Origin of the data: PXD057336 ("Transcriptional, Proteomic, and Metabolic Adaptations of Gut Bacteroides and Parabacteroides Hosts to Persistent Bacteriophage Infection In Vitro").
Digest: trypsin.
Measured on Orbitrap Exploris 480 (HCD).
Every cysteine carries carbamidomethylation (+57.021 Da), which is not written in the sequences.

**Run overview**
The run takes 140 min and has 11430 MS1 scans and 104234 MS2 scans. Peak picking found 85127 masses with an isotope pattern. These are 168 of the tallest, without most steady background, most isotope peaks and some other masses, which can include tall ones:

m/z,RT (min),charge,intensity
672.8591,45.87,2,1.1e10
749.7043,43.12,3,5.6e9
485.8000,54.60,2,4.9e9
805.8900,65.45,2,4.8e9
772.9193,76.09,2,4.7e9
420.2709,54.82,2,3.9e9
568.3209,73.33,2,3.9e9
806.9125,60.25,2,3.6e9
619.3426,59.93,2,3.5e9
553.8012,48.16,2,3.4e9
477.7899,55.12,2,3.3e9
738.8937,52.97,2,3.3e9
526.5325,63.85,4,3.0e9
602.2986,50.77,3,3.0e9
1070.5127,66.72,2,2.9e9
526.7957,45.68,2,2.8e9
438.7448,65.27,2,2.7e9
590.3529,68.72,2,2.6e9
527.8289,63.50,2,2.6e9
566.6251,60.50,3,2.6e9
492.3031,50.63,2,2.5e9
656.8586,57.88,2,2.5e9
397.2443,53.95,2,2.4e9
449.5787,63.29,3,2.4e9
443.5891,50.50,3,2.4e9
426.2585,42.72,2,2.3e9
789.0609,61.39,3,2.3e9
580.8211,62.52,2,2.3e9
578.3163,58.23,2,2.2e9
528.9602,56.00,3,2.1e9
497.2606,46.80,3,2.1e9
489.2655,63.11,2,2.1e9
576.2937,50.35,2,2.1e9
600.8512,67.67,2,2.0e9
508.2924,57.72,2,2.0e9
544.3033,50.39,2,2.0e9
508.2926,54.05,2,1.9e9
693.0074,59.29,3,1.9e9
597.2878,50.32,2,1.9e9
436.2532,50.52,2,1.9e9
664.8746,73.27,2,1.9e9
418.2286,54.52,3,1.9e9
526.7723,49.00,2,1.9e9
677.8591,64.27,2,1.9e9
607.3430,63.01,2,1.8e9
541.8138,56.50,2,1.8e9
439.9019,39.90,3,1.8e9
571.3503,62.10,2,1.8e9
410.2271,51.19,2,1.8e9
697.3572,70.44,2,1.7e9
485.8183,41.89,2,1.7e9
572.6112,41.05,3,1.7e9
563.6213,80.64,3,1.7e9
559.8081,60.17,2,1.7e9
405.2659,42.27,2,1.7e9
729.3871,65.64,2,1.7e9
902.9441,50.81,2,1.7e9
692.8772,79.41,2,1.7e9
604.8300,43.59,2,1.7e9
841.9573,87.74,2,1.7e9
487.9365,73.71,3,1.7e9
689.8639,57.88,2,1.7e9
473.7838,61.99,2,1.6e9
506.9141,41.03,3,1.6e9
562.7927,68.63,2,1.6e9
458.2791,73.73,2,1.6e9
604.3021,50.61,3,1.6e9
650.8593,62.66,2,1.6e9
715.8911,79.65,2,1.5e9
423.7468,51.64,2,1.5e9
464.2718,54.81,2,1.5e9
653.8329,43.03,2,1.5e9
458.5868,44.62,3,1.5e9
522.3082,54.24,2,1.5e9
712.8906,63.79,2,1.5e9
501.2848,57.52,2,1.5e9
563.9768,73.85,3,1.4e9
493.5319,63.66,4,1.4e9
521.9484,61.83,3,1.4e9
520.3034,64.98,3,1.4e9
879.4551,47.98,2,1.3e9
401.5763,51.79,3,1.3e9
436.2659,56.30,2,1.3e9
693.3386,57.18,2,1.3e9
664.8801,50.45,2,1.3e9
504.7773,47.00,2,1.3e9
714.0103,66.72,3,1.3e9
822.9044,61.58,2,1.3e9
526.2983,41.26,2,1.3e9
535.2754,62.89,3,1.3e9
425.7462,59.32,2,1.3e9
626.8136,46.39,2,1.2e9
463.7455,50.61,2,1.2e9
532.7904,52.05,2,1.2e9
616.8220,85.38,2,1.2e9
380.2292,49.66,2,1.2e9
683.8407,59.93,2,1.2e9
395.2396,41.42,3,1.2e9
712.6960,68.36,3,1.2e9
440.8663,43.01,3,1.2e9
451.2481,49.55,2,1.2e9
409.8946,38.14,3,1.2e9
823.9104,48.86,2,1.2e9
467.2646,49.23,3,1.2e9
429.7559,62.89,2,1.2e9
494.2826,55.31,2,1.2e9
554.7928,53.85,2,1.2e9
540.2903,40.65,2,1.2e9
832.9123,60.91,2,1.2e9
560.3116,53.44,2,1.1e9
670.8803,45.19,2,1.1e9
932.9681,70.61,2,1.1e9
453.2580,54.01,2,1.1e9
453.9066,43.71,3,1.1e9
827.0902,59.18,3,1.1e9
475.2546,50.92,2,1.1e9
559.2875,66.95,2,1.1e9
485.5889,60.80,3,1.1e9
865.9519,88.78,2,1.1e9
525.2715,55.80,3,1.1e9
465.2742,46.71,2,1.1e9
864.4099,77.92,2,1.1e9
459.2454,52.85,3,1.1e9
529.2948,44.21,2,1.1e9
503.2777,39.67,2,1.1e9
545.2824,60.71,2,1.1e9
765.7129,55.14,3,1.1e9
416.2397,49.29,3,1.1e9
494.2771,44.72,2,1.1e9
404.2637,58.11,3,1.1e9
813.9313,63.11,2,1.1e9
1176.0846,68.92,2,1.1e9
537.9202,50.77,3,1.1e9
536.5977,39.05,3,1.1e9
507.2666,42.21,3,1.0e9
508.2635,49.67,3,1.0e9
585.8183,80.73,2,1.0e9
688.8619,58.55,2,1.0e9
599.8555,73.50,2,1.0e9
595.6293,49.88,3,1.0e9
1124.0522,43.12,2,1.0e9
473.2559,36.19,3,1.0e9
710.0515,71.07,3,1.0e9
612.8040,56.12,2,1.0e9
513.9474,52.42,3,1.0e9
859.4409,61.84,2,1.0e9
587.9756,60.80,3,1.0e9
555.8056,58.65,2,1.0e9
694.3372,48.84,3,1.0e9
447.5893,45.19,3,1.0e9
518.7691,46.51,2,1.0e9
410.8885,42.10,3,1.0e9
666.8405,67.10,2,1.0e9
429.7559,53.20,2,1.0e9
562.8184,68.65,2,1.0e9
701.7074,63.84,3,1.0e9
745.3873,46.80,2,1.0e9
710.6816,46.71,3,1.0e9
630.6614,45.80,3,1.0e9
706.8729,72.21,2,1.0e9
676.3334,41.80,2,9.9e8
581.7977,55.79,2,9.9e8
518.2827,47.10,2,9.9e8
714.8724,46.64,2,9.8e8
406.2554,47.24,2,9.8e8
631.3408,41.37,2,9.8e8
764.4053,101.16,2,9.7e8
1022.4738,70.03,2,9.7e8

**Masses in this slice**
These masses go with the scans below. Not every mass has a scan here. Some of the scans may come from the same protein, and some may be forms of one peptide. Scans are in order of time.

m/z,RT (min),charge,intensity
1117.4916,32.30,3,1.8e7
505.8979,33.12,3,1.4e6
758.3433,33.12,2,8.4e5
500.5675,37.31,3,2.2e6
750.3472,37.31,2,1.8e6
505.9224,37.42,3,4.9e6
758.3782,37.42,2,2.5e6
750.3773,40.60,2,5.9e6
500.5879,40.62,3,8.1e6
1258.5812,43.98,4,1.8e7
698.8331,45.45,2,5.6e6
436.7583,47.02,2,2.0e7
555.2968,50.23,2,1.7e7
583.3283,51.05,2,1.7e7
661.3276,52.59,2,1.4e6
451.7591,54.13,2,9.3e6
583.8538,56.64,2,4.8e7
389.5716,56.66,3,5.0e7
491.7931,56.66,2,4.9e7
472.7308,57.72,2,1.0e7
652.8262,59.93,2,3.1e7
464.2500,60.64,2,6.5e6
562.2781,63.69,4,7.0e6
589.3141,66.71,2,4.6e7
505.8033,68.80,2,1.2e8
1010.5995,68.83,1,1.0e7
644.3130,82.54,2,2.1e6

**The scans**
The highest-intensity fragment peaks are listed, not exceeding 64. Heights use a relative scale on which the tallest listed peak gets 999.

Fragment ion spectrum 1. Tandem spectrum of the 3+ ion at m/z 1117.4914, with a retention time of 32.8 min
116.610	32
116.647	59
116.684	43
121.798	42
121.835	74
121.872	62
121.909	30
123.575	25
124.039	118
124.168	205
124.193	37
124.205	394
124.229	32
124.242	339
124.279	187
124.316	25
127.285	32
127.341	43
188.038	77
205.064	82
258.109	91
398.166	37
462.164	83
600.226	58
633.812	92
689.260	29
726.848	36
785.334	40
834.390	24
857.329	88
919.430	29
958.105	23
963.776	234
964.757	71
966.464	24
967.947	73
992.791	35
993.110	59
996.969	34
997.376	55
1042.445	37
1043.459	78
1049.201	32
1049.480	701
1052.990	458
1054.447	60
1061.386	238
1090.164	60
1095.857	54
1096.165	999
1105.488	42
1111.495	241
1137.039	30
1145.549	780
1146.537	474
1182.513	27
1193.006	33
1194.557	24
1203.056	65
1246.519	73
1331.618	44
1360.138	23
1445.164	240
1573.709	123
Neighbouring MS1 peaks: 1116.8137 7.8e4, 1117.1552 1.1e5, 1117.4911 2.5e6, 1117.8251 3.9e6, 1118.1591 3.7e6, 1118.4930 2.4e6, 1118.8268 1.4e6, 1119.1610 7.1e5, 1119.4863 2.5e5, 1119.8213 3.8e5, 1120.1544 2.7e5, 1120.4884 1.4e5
Possible identities: unknown

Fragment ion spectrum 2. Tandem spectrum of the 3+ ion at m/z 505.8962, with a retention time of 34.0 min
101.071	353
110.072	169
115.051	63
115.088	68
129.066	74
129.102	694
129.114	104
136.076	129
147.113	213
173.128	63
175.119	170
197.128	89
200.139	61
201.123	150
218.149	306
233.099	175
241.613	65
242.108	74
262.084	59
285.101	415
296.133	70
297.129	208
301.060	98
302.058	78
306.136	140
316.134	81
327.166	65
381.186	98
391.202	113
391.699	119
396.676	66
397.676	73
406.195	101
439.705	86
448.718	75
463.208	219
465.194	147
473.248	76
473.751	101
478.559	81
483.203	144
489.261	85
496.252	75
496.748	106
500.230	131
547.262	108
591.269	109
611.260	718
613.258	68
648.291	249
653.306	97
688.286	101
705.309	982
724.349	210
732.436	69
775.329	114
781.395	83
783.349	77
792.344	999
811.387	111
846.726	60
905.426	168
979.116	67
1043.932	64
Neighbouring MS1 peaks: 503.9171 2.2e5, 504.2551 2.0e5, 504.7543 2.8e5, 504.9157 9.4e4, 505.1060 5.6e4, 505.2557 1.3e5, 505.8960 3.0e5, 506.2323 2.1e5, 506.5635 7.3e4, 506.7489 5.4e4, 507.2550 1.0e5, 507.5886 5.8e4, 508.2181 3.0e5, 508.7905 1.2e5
Possible identities:
* HM(ox)PTQLSGGQCQR [0.99]
Protein: ABC transporter ATP-binding protein (DW712_17830, A0A414L4K5, Bacteroides intestinalis)
Fragment ions: 101.071: Q immonium, 110.072: H immonium, 115.051: internal-GG, 129.114: R immonium, 173.128: internal-LS-CO, 175.119: y1, 201.123: internal-LS, 233.099: b4-H2O²⁺, 242.108: b4²⁺, 285.101: b2, 296.133: y4²⁺, 297.129: b5-H2O²⁺, 306.136: b5²⁺, 316.134: y5-NH3²⁺, 327.166: internal-PTQ, 396.676: y7²⁺, 397.676: b7-NH3²⁺, 406.195: b7²⁺, 463.208: y3, 465.194: b4-H2O, 483.203: b4, 500.230: parent-NH3³⁺, 547.262: b5-CH4SO, 591.269: y4, 611.260: b5, 648.291: y5, 688.286: y6-NH3, 705.309: y6, 724.349: b6, 775.329: y7-NH3, 792.344: y7, 811.387: b7, 905.426: y8

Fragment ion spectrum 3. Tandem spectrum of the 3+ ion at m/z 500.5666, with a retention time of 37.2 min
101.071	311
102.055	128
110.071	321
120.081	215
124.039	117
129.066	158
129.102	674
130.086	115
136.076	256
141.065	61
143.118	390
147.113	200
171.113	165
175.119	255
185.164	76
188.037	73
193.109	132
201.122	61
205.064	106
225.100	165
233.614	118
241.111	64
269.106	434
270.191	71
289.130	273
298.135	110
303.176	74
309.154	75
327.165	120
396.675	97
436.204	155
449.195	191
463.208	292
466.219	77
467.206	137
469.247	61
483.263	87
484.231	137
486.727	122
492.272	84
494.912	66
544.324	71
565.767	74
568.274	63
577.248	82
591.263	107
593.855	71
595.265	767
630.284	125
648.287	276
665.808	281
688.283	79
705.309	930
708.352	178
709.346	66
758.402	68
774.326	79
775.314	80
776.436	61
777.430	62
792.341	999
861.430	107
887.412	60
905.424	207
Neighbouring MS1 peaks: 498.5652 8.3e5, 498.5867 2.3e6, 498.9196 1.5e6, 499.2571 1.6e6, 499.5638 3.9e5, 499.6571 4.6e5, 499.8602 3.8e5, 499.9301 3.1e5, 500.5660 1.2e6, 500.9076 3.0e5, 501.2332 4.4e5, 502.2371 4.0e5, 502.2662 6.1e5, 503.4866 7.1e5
Compared with scan 2, this peptide measures about 15.99 Da lighter. Recurring here: scan 2's y1, y3, y4, y5, y6, y7, y7²⁺ and y8. Shifted by that mass, divided by the ion's charge: that scan's b2 to 269.106, b4 to 467.206, b5 to 595.265, b5²⁺ to 298.135, b6 to 708.352.
Possible identities:
* HMPTQLSGGQCQR [0.99]
Protein: ABC transporter ATP-binding protein (DW712_17830, A0A414L4K5, Bacteroides intestinalis)
Fragment ions: 101.071: Q immonium, 110.071: H immonium, 175.119: y1, 201.122: internal-LS, 225.100: b4-H2O²⁺, 241.111: a2, 269.106: b2, 289.130: b5-H2O²⁺, 298.135: b5²⁺, 303.176: y2, 309.154: internal-PTQ-H2O, 327.165: internal-PTQ, 396.675: y7²⁺, 449.195: b4-H2O, 463.208: y3, 467.206: b4, 577.248: b5-H2O, 591.263: y4, 595.265: b5, 648.287: y5, 688.283: y6-NH3, 705.309: y6, 708.352: b6, 774.326: y7-H2O, 775.314: y7-NH3, 792.341: y7, 887.412: y8-H2O, 905.424: y8

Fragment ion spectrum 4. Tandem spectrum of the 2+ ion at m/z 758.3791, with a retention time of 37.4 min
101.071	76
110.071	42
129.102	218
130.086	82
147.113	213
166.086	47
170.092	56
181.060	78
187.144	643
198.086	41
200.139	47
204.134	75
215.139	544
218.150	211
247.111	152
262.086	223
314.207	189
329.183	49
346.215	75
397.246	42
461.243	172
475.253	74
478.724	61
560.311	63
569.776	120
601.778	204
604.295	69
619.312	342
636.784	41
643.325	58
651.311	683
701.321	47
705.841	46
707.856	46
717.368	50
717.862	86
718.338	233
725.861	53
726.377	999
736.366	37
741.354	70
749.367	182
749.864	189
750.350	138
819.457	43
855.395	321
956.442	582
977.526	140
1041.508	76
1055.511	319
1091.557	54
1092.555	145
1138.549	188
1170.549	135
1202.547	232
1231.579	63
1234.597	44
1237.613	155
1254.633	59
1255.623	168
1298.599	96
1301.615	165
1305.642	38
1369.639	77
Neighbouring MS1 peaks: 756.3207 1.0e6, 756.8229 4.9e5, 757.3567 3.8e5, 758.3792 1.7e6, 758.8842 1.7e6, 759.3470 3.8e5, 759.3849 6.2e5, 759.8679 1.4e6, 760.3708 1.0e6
Possible identities:
* TIVM(ox)VTHNEEQAK [0.99]
Protein: ABC transporter ATP-binding protein (DW712_17830, A0A414L4K5, Bacteroides intestinalis)
Fragment ions: 101.071: Q immonium, 110.071: H immonium, 129.102: y1-H2O, 130.086: y1-NH3, 147.113: y1, 187.144: a2, 200.139: y2-H2O, 215.139: b2, 218.150: y2, 247.111: internal-VM(ox), 314.207: b3, 329.183: y3-NH3, 397.246: b4-CH4SO, 461.243: b4, 475.253: y4, 478.724: y8²⁺, 560.311: b5, 569.776: y10-CH4SO²⁺, 601.778: y10²⁺, 604.295: y5, 619.312: y11-CH4SO²⁺, 651.311: y11²⁺, 707.856: y12²⁺, 718.338: y6, 726.377: parent-CH4SO²⁺, 749.367: parent-H2O²⁺, 749.864: parent-NH3²⁺, 855.395: y7, 956.442: y8, 1041.508: b9, 1055.511: y9, 1138.549: y10-CH4SO, 1170.549: b10, 1202.547: y10, 1237.613: y11-CH4SO, 1298.599: b11, 1301.615: y11, 1305.642: b12-CH4SO, 1369.639: b12

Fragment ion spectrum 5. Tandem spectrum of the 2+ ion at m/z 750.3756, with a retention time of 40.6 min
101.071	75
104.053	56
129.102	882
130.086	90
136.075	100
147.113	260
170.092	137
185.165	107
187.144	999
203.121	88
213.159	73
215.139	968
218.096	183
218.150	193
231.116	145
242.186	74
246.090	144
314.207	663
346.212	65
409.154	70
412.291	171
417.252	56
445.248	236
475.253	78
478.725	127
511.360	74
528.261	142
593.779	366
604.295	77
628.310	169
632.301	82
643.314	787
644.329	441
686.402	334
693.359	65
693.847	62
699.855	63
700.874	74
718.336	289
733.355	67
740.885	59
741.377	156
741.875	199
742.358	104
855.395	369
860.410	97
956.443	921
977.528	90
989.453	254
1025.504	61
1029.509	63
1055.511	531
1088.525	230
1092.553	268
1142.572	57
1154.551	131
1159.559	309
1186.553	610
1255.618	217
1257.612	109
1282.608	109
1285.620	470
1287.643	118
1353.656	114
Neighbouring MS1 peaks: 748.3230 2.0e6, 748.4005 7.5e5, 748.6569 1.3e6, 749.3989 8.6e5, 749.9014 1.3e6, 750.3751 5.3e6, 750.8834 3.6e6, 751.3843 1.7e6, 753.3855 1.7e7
Relative to scan 4, this peptide measures about 16.01 Da lighter. The peaks in common include scan 4's y2, y4, y5, y6, y7, y8, y8²⁺ and y9. Shifted by that mass: scan 4's b4 to 445.248, b9 to 1025.504, b10 to 1154.551, b11 to 1282.608, b12 to 1353.656.
Possible identities:
* TIVMVTHNEEQAK [0.90]
Protein: ABC transporter ATP-binding protein (DW712_17830, A0A414L4K5, Bacteroides intestinalis)
Fragment ions: 101.071: Q immonium, 104.053: M immonium, 129.102: y1-H2O, 130.086: y1-NH3, 147.113: y1, 185.165: internal-IV-CO, 187.144: a2, 203.121: internal-VM-CO, 213.159: internal-IV, 215.139: b2, 218.150: y2, 231.116: internal-VM, 314.207: b3, 346.212: y3, 417.252: a4, 445.248: b4, 475.253: y4, 478.725: y8²⁺, 528.261: y9²⁺, 593.779: y10²⁺, 604.295: y5, 643.314: y11²⁺, 699.855: y12²⁺, 718.336: y6, 741.377: parent-H2O²⁺, 741.875: parent-H2O²⁺ isotope, 855.395: y7, 956.443: y8, 1025.504: b9, 1055.511: y9, 1154.551: b10, 1186.553: y10, 1282.608: b11, 1285.620: y11, 1353.656: b12

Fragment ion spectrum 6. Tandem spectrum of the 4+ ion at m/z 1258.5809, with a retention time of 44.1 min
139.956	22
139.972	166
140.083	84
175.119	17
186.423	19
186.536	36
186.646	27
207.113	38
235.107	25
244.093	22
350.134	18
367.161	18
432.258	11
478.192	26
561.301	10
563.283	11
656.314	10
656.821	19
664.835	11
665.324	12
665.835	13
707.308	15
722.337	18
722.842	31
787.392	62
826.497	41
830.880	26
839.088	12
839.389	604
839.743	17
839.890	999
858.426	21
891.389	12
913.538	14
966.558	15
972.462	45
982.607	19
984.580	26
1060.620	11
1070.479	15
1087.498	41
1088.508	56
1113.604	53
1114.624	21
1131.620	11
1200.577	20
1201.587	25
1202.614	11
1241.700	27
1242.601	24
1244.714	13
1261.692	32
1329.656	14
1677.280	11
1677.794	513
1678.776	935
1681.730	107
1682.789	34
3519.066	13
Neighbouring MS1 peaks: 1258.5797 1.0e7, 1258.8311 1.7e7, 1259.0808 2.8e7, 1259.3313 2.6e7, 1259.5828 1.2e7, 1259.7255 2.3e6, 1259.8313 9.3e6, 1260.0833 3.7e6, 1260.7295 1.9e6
Possible identities: not identified

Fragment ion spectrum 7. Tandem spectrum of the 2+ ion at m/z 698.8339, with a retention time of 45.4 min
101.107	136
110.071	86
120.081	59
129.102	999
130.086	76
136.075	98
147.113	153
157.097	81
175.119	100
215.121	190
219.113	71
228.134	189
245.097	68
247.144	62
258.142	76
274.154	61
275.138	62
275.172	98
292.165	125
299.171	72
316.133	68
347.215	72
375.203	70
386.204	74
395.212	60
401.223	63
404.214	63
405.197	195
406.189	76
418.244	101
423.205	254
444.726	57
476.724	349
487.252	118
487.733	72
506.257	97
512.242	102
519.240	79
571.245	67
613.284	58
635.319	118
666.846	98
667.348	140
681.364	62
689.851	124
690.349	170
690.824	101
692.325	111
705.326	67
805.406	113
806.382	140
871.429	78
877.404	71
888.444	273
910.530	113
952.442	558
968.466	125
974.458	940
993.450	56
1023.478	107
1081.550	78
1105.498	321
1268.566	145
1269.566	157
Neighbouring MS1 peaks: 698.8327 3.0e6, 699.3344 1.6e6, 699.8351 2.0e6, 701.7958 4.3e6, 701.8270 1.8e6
Possible identities:
* KYMPATWDEQK [0.99]
Protein: RagB/SusD family nutrient uptake outer membrane protein (DWX27_02180, A0A3E4KPR3, Bacteroides intestinalis)
Fragment ions: 101.107: a1, 129.102: y1-H2O, 130.086: y1-NH3, 136.075: Y immonium, 147.113: y1, 258.142: y2-NH3, 274.154: b2-H2O, 275.138: b2-NH3, 275.172: y2, 292.165: b2, 386.204: y3-H2O, 395.212: a3, 404.214: y3, 405.197: b3-H2O, 423.205: b3, 487.733: y8²⁺, 519.240: y4, 705.326: y5, 877.404: y7, 974.458: y8, 993.450: b8, 1105.498: y9, 1268.566: y10, 1269.566: y10 isotope
Likely co-fragmented peptide: GVAFAPGANPM(ox)HGR (2+, m/z 699.34): 157.097: b2, 175.119: y1, 228.134: b3, 375.203: b4, 613.284: y5, 952.442: y9, 1023.478: y10

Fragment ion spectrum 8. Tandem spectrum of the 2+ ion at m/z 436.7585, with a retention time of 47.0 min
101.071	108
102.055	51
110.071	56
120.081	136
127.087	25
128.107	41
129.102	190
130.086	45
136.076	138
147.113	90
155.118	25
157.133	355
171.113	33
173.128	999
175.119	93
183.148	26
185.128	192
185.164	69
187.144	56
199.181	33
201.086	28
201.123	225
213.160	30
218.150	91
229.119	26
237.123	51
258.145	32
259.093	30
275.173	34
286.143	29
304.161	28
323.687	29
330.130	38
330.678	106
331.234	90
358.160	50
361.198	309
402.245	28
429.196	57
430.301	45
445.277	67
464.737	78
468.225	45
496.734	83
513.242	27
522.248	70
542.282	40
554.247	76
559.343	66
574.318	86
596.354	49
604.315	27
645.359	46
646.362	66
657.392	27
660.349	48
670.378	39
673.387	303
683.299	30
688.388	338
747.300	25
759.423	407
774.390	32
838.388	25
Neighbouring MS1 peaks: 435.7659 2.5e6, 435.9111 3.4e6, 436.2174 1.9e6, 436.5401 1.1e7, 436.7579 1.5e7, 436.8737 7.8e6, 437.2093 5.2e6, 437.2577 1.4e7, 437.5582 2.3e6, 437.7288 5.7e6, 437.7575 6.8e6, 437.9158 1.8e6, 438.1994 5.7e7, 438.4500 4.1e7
Possible identities:
* LAEEVLAK [0.99]
Protein: ABC transporter ATP-binding protein (DW712_17830, A0A414L4K5, Bacteroides intestinalis)
Fragment ions: 102.055: E immonium, 129.102: y1-H2O, 130.086: y1-NH3, 147.113: y1, 157.133: a2, 185.128: b2, 201.123: y2-NH3, 218.150: y2, 330.130: internal-AEE, 331.234: y3, 358.160: internal-EEV, 429.196: internal-AEEV, 430.301: y4, 542.282: b5, 559.343: y5, 670.378: y6-H2O, 688.388: y6, 759.423: y7

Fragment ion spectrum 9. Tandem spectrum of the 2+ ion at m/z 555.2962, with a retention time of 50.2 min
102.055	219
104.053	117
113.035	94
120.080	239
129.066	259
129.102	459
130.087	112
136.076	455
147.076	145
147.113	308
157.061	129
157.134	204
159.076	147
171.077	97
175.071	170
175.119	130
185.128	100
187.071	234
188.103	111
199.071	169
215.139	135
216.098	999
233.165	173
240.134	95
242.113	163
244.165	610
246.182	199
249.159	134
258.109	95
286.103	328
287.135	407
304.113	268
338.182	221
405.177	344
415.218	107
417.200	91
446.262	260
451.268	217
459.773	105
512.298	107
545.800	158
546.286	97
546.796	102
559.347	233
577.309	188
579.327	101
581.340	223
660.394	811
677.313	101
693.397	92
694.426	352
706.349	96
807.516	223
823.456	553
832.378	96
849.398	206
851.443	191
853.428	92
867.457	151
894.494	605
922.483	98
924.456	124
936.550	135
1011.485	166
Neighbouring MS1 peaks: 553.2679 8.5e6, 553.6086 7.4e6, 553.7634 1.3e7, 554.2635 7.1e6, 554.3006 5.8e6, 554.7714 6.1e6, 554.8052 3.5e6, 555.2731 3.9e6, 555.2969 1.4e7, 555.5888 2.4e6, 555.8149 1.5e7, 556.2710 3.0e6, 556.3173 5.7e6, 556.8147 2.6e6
Possible identities:
* TNAYTIAEVK [0.99]
Protein: RagB/SusD family nutrient uptake outer membrane protein (DWX27_02180, A0A3E4KPR3, Bacteroides intestinalis)
Fragment ions: 102.055: E immonium, 129.102: y1-H2O, 130.087: y1-NH3, 136.076: Y immonium, 147.113: y1, 188.103: a2, 199.071: b2-NH3, 216.098: b2, 246.182: y2, 287.135: b3, 415.218: internal-TIAE, 446.262: y4, 546.286: parent-H2O²⁺, 559.347: y5, 660.394: y6, 823.456: y7, 894.494: y8
Likely co-fragmented peptide: SSEILSHIPK (2+, m/z 555.81): 175.071: b2, 244.165: y2, 304.113: b3, 417.200: b4, 581.340: y5, 694.426: y6, 867.457: b8, 936.550: y8

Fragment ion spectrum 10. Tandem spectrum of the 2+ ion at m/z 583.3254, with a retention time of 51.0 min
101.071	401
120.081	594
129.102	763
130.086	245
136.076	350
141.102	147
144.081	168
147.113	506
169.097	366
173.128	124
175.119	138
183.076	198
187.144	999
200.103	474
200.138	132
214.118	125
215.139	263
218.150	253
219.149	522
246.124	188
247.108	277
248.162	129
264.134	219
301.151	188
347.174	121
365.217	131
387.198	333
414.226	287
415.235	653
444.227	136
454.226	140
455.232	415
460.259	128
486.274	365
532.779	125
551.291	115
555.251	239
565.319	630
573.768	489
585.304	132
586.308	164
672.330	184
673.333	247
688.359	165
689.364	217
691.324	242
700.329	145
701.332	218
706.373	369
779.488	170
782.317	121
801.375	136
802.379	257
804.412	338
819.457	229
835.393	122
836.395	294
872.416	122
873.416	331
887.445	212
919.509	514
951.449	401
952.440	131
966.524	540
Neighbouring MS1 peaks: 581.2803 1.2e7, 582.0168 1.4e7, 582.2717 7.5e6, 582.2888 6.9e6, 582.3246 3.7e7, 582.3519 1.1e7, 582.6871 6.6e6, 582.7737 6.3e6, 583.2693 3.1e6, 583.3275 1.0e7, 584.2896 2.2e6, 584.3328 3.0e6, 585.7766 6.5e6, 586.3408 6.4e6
Possible identities:
* KAEYLTLAEK [0.90]
Protein: a variant or close relative of RagB/SusD family nutrient uptake outer membrane protein (DWX27_02180, A0A3E4KPR3, Bacteroides intestinalis)
Fragment ions: 129.102: y1-H2O, 130.086: y1-NH3, 136.076: Y immonium, 147.113: y1, 200.138: b2, 688.359: b6-H2O, 706.373: b6, 819.457: b7, 966.524: y8
Likely co-fragmented peptide: QYATDGYFAK (2+, m/z 582.27): 218.150: y2, 365.217: y3, 585.304: y5, 700.329: y6, 801.375: y7, 872.416: y8

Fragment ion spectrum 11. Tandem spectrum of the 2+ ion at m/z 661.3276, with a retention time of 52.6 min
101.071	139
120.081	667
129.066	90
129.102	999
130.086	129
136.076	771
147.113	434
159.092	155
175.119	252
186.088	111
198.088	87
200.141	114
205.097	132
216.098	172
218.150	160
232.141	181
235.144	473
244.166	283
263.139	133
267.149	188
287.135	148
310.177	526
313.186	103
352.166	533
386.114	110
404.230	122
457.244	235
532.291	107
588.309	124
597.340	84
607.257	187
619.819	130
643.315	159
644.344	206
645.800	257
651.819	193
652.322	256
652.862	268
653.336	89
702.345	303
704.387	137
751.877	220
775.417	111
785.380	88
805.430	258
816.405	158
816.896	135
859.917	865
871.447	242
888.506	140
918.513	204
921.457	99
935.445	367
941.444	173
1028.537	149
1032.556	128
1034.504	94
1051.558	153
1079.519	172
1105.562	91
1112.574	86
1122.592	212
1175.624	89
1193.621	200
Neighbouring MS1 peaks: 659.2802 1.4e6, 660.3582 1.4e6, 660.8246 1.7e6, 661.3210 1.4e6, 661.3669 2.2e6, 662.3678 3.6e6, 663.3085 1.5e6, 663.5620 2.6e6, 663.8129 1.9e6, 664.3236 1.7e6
Possible identities:
* QSAVGTNMPLM(ox)R selected as M+1 [0.65]
* something else [0.35]
Protein: RagB/SusD family nutrient uptake outer membrane protein (DWX27_02180, A0A3E4KPR3, Bacteroides intestinalis), if the peptide is right
Fragment ions: 101.071: a1, 175.119: y1, 198.088: b2-H2O, 216.098: b2, 287.135: b3, 532.291: y4, 651.819: parent-H2O²⁺, 652.322: parent-H2O²⁺ isotope, 871.447: y8-CH4SO, 935.445: y8, 1034.504: y9

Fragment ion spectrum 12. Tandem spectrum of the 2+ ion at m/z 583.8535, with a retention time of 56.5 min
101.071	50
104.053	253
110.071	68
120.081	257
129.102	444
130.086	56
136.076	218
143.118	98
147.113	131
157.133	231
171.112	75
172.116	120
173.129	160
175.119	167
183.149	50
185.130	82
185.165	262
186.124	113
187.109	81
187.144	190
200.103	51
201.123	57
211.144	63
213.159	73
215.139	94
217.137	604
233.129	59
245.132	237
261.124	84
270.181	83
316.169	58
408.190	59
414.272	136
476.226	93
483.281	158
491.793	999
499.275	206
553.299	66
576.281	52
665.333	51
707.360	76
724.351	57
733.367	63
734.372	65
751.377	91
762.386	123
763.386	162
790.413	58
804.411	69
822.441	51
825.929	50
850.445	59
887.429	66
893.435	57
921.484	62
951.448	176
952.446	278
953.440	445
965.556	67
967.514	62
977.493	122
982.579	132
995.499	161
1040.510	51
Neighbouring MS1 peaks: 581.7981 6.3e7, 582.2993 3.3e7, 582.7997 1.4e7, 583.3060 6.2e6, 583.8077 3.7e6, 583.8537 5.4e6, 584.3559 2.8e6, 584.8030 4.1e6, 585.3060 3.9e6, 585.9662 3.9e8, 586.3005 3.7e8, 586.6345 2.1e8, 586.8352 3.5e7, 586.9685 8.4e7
Possible identities:
* AIPLINDVRR [0.60]
* something else [0.40]
Protein: RagB/SusD family nutrient uptake outer membrane protein (DWX27_02180, A0A3E4KPR3, Bacteroides intestinalis), if the peptide is right
Fragment ions: 157.133: a2, 175.119: y1, 185.130: b2, 483.281: y8-NH3²⁺, 491.793: y8²⁺, 553.299: internal-PLIND, 965.556: y8-NH3, 982.579: y8

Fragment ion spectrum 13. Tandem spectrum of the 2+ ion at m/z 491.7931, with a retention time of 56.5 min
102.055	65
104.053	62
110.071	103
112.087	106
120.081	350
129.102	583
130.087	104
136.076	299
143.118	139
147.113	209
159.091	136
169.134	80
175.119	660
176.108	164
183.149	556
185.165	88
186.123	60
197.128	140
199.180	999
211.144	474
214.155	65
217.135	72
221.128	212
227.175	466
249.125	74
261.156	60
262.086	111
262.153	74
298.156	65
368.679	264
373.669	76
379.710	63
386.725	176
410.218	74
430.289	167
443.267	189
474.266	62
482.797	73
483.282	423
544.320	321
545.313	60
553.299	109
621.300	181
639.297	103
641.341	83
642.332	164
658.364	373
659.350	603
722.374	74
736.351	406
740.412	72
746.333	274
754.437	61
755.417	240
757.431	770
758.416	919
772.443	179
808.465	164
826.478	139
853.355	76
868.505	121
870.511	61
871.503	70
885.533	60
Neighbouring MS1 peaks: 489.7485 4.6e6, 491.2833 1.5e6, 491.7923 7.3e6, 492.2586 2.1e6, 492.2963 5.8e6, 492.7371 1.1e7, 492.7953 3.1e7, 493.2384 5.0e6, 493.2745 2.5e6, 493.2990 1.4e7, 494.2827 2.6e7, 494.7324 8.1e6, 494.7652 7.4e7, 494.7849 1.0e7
Possible identities:
* PLINDVRR [0.98]
Protein: RagB/SusD family nutrient uptake outer membrane protein (DWX27_02180, A0A3E4KPR3, Bacteroides intestinalis)
Fragment ions: 112.087: R-NH3 immonium, 175.119: y1, 183.149: a2, 211.144: b2, 386.725: y6²⁺, 430.289: y3, 443.267: y7²⁺, 483.282: parent-NH3²⁺, 545.313: y4, 553.299: b5, 642.332: y5-NH3, 754.437: y6-H2O, 755.417: y6-NH3, 772.443: y6, 808.465: b7, 868.505: y7-NH3, 885.533: y7

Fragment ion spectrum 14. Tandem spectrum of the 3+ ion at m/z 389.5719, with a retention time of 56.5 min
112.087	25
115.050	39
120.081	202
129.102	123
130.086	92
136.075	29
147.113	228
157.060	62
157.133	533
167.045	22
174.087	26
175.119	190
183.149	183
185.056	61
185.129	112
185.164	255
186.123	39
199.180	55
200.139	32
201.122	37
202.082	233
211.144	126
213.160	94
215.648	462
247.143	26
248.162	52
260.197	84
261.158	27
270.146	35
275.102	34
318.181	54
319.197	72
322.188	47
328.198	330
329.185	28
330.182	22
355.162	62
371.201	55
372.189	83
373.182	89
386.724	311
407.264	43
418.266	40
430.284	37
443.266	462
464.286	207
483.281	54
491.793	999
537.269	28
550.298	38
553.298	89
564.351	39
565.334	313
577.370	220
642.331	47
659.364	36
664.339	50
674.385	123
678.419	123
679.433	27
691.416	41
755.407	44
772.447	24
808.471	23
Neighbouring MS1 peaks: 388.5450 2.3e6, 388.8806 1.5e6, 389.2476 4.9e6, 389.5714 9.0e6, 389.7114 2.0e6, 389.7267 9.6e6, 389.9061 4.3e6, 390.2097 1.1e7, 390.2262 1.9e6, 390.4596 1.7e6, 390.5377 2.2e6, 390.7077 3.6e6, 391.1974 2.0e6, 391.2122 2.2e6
Compared with scan 13, this peptide measures about 184.12 Da heavier. The two peak together, so the shorter may have broken off the longer in the ion source. Shared peaks include that scan's y1, y3, y6, y6²⁺ and y7²⁺.
Possible identities:
* AIPLINDVRR [0.99]
Protein: RagB/SusD family nutrient uptake outer membrane protein (DWX27_02180, A0A3E4KPR3, Bacteroides intestinalis)
Fragment ions: 112.087: R-NH3 immonium, 157.133: a2, 175.119: y1, 183.149: internal-IP-CO, 185.129: b2, 211.144: internal-IP, 215.648: y3²⁺, 328.198: y8³⁺, 330.182: y5²⁺, 371.201: internal-DVR, 386.724: y6²⁺, 430.284: y3, 443.266: y7²⁺, 483.281: y8-NH3²⁺, 491.793: y8²⁺, 553.298: internal-PLIND, 642.331: y5-NH3, 659.364: y5, 772.447: y6
Likely co-fragmented peptide: SNLGFLK (2+, m/z 389.73): 147.113: y1, 202.082: b2, 260.197: y2, 372.189: b4, 407.264: y3, 464.286: y4, 577.370: y5, 691.416: y6

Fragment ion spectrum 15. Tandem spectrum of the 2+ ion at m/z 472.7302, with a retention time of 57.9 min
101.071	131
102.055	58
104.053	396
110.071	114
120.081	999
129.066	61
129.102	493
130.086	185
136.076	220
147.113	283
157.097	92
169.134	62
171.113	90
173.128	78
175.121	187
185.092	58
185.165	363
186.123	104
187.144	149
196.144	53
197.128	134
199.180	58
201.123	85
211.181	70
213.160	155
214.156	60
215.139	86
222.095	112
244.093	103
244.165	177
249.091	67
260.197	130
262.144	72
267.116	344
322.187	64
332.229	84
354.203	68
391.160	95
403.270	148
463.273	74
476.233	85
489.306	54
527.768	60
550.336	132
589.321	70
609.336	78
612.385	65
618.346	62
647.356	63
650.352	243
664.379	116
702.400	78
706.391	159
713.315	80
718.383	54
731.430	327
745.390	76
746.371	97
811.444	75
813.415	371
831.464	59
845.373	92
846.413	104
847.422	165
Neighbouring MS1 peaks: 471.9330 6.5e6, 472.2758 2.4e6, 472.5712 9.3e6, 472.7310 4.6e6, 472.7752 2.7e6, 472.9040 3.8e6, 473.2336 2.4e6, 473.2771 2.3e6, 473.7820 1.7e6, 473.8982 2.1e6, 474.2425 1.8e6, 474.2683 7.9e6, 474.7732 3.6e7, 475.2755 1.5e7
Possible identities:
* MYNEFLK [0.95]
Protein: RagB/SusD family nutrient uptake outer membrane protein (DWX27_02180, A0A3E4KPR3, Bacteroides intestinalis)
Fragment ions: 102.055: E immonium, 104.053: M immonium, 120.081: F immonium, 129.102: y1-H2O, 130.086: y1-NH3, 136.076: Y immonium, 147.113: y1, 260.197: y2, 267.116: a2, 391.160: internal-NEF, 650.352: y5, 813.415: y6
Likely co-fragmented peptide: M(ox)TIDQFNFAGKK (3+, m/z 472.57): 249.091: b2, 332.229: y3, 550.336: y5, 664.379: y6, 811.444: y7

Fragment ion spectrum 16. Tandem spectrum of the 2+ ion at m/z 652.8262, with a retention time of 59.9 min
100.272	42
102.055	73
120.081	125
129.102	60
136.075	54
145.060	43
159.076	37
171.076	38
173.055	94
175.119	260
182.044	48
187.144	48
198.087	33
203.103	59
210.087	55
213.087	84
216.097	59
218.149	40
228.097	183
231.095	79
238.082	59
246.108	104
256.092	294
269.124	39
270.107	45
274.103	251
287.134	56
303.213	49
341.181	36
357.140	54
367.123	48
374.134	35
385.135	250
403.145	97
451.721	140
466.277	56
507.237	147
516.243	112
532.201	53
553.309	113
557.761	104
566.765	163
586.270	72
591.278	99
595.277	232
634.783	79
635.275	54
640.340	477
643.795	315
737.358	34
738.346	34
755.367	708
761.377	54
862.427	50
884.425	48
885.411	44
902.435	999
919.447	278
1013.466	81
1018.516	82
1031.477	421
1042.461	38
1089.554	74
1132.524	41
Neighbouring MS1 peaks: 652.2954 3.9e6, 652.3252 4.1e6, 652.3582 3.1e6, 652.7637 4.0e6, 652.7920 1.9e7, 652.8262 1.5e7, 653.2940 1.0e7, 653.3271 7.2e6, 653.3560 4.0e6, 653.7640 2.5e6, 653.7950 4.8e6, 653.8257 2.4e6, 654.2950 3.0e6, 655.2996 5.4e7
Possible identities:
* QSAVGTNMPLMR [0.99]
Protein: RagB/SusD family nutrient uptake outer membrane protein (DWX27_02180, A0A3E4KPR3, Bacteroides intestinalis)
Fragment ions: 175.119: y1, 198.087: b2-H2O, 216.097: b2, 269.124: b3-H2O, 270.107: b3-NH3, 287.134: b3, 761.377: y6, 862.427: y7, 919.447: y8, 1018.516: y9, 1089.554: y10

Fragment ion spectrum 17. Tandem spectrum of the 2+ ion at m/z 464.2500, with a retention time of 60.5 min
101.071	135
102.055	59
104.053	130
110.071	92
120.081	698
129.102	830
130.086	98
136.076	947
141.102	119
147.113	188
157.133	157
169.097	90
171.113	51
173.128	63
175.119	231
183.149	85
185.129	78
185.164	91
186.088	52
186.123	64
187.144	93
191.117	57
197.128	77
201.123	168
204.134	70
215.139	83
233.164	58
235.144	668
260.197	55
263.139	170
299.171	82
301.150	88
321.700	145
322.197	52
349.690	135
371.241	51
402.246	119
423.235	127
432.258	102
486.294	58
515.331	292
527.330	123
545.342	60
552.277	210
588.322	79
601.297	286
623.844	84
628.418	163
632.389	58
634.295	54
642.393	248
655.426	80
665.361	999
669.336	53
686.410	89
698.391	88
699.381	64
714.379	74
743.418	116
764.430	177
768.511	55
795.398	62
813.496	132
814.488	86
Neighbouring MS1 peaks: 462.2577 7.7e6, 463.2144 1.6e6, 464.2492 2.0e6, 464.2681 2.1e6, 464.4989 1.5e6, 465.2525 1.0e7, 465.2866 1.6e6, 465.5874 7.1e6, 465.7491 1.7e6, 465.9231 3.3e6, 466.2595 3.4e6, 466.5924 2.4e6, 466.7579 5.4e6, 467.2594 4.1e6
Possible identities:
* YVLETFR [0.95]
Protein: RagB/SusD family nutrient uptake outer membrane protein (DWX27_02180, A0A3E4KPR3, Bacteroides intestinalis)
Fragment ions: 102.055: E immonium, 120.081: F immonium, 136.076: Y immonium, 175.119: y1, 235.144: a2, 263.139: b2, 423.235: y3, 552.277: y4, 665.361: y5, 764.430: y6
Likely co-fragmented peptide: LGQLLLNR (2+, m/z 463.79): 171.113: b2, 299.171: b3, 402.246: y3, 515.331: y4, 628.418: y5, 813.496: y7

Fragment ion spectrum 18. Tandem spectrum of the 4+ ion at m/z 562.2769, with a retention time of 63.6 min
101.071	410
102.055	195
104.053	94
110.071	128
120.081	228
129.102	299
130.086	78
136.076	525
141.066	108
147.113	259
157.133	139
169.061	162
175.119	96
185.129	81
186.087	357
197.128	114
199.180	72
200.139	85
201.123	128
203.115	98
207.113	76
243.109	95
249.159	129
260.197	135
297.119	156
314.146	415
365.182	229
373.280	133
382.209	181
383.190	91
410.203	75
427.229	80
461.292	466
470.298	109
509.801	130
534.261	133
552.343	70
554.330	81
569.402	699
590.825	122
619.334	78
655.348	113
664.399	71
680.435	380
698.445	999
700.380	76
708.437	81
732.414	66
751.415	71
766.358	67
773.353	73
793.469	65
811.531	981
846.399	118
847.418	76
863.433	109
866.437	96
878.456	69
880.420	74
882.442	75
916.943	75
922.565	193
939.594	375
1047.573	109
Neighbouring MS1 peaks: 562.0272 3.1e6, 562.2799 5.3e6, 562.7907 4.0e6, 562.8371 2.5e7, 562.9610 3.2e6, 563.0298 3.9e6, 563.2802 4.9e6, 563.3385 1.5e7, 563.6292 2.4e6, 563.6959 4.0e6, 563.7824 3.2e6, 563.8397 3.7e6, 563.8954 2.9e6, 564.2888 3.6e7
Possible identities:
* LPAMTGSDYEAVKAQIEHER selected as M+1 [0.65]
* something else [0.35]
Protein: RagB/SusD family nutrient uptake outer membrane protein (DWX27_02180, A0A3E4KPR3, Bacteroides intestinalis), if the peptide is right
Fragment ions: 101.071: Q immonium, 102.055: E immonium, 104.053: M immonium, 110.071: H immonium, 136.076: Y immonium, 175.119: y1, 590.825: y10²⁺, 655.348: y11²⁺, 773.353: b8, 882.442: y7, 916.943: y16²⁺

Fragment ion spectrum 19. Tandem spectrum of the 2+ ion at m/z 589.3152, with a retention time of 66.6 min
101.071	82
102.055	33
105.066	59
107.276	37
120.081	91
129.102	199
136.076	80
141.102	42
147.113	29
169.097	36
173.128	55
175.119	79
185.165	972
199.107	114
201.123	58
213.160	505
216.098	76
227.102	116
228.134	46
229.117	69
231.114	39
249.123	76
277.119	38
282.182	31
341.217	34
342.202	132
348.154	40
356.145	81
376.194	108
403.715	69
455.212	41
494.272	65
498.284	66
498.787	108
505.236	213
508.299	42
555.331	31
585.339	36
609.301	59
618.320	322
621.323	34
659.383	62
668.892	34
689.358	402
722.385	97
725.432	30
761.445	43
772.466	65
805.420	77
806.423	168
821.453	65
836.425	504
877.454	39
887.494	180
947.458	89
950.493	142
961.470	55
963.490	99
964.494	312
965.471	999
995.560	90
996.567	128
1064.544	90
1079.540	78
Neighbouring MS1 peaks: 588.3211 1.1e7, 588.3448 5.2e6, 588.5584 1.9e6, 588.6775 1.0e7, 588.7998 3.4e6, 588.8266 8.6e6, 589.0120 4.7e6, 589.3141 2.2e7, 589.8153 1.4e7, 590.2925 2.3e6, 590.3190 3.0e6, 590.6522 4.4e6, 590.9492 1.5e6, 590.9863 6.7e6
Possible identities:
* LVEFALENSR [0.99]
Protein: RagB/SusD family nutrient uptake outer membrane protein (DWX27_02180, A0A3E4KPR3, Bacteroides intestinalis)
Fragment ions: 102.055: E immonium, 120.081: F immonium, 175.119: y1, 185.165: a2, 201.123: internal-VE-CO, 213.160: b2, 229.117: internal-VE, 249.123: internal-EF-CO, 277.119: internal-EF, 342.202: b3, 348.154: internal-EFA, 376.194: y3, 505.236: y4, 618.320: y5, 689.358: y6, 836.425: y7, 947.458: y8-H2O, 965.471: y8, 1064.544: y9

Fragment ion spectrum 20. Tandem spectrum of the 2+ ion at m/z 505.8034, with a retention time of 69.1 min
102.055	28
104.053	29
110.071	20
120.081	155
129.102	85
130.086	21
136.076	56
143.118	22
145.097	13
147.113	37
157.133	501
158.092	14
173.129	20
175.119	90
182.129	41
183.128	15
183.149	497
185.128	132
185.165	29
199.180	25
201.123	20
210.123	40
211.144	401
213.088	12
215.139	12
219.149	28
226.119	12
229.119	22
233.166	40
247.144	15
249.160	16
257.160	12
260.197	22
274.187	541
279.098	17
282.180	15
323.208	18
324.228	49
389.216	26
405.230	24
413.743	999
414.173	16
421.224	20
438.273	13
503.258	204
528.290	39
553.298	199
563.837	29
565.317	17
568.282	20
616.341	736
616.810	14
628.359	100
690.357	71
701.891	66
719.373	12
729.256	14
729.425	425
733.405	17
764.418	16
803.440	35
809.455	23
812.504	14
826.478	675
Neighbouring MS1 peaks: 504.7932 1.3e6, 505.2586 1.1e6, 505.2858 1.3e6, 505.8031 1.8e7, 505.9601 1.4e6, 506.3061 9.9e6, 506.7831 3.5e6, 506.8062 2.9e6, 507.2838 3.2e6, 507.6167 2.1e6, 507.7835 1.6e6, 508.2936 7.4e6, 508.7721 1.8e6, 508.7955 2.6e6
Relative to scan 14, this peptide measures about 156.10 Da lighter. Shared peaks include scan 14's b2 and y1. Shifted by that mass, divided by the ion's charge: scan 14's y3 to 274.187 (y2 here), y5 to 503.258 (y4 here), y6 to 616.341 (y5 here), y8²⁺ to 413.743 (y7²⁺ here).
Possible identities:
* AIPLINDVR [0.99]
Protein: RagB/SusD family nutrient uptake outer membrane protein (DWX27_02180, A0A3E4KPR3, Bacteroides intestinalis)
Fragment ions: 157.133: a2, 158.092: y1-NH3, 175.119: y1, 183.149: internal-IP-CO, 185.128: b2, 211.144: internal-IP, 257.160: y2-NH3, 274.187: y2, 282.180: b3, 324.228: internal-IPL, 389.216: y3, 405.230: y7-NH3²⁺, 413.743: y7²⁺, 438.273: internal-PLIN, 503.258: y4, 553.298: internal-PLIND, 616.341: y5, 729.425: y6, 809.455: y7-NH3, 826.478: y7

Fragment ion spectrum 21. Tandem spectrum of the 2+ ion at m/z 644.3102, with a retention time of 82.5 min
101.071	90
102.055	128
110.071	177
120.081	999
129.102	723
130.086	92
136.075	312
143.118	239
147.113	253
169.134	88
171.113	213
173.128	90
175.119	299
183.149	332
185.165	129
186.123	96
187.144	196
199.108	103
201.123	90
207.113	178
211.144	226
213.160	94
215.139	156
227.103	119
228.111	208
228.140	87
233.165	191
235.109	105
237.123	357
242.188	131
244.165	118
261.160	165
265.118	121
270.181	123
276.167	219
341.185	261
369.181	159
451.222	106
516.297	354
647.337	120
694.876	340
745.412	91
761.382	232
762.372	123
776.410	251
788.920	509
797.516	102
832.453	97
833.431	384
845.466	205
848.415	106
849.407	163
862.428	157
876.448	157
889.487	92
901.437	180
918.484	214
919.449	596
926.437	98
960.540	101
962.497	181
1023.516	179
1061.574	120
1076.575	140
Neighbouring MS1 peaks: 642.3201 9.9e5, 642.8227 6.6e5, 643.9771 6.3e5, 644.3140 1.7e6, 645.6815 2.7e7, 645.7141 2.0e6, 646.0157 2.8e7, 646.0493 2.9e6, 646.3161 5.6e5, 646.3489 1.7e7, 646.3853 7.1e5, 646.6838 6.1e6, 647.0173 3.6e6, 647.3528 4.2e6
Compared with scan 16, this peptide measures about 17.03 Da lighter. The peaks in common include scan 16's y1, y6, y7 and y8.
Possible identities:
* (pyro)-QSAVGTNMPLMR [0.99]
Protein: RagB/SusD family nutrient uptake outer membrane protein (DWX27_02180, A0A3E4KPR3, Bacteroides intestinalis)
Fragment ions: 101.071: Q immonium, 175.119: y1, 341.185: a4, 369.181: b4, 451.222: y8-H2O²⁺, 516.297: y4, 647.337: y5, 761.382: y6, 862.428: y7, 901.437: y8-H2O, 919.449: y8

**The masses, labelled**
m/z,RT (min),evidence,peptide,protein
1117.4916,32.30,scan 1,no label,-
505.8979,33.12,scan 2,HM(ox)PTQLSGGQCQR,ABC transporter ATP-binding protein (A0A414L4K5)
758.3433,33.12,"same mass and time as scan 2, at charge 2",HM(ox)PTQLSGGQCQR,ABC transporter ATP-binding protein (A0A414L4K5)
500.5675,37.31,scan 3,HMPTQLSGGQCQR,ABC transporter ATP-binding protein (A0A414L4K5)
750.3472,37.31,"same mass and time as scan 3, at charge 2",HMPTQLSGGQCQR,ABC transporter ATP-binding protein (A0A414L4K5)
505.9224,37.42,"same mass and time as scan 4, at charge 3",TIVM(ox)VTHNEEQAK,ABC transporter ATP-binding protein (A0A414L4K5)
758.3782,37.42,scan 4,TIVM(ox)VTHNEEQAK,ABC transporter ATP-binding protein (A0A414L4K5)
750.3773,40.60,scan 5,TIVMVTHNEEQAK,ABC transporter ATP-binding protein (A0A414L4K5)
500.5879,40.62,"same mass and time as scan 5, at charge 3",TIVMVTHNEEQAK,ABC transporter ATP-binding protein (A0A414L4K5)
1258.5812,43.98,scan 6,no label,-
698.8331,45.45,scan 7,KYMPATWDEQK,RagB/SusD family nutrient uptake outer membrane protein (A0A3E4KPR3)
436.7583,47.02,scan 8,LAEEVLAK,ABC transporter ATP-binding protein (A0A414L4K5)
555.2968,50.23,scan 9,TNAYTIAEVK,RagB/SusD family nutrient uptake outer membrane protein (A0A3E4KPR3)
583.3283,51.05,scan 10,KAEYLTLAEK,a variant or close relative of RagB/SusD family nutrient uptake outer membrane protein (A0A3E4KPR3)
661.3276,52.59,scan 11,QSAVGTNMPLM(ox)R selected as M+1 (uncertain),"RagB/SusD family nutrient uptake outer membrane protein (A0A3E4KPR3), if the peptide is right"
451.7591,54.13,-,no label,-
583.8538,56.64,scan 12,AIPLINDVRR (uncertain),"RagB/SusD family nutrient uptake outer membrane protein (A0A3E4KPR3), if the peptide is right"
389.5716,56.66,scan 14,AIPLINDVRR,RagB/SusD family nutrient uptake outer membrane protein (A0A3E4KPR3)
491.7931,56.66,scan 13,PLINDVRR,RagB/SusD family nutrient uptake outer membrane protein (A0A3E4KPR3)
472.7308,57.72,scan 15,MYNEFLK,RagB/SusD family nutrient uptake outer membrane protein (A0A3E4KPR3)
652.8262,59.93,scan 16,QSAVGTNMPLMR,RagB/SusD family nutrient uptake outer membrane protein (A0A3E4KPR3)
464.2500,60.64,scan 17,YVLETFR,RagB/SusD family nutrient uptake outer membrane protein (A0A3E4KPR3)
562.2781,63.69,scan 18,LPAMTGSDYEAVKAQIEHER selected as M+1 (uncertain),"RagB/SusD family nutrient uptake outer membrane protein (A0A3E4KPR3), if the peptide is right"
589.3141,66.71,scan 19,LVEFALENSR,RagB/SusD family nutrient uptake outer membrane protein (A0A3E4KPR3)
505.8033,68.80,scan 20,AIPLINDVR,RagB/SusD family nutrient uptake outer membrane protein (A0A3E4KPR3)
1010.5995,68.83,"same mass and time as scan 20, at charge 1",AIPLINDVR,RagB/SusD family nutrient uptake outer membrane protein (A0A3E4KPR3)
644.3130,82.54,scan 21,(pyro)-QSAVGTNMPLMR,RagB/SusD family nutrient uptake outer membrane protein (A0A3E4KPR3)

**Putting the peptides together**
- Scans 2, 3, 4, 5 and 8: 3 peptides of ABC transporter ATP-binding protein (DW712_17830, A0A414L4K5, Bacteroides intestinalis). These scans cover residues 121-128, 137-149 and 194-206 of its 221 residues.
- Scans 7, 9, 10, 13, 14, 15, 16, 17, 19, 20 and 21: 10 peptides of RagB/SusD family nutrient uptake outer membrane protein (DWX27_02180, A0A3E4KPR3, Bacteroides intestinalis) or of its close relatives. Scans 11, 12 and 18 may belong here too.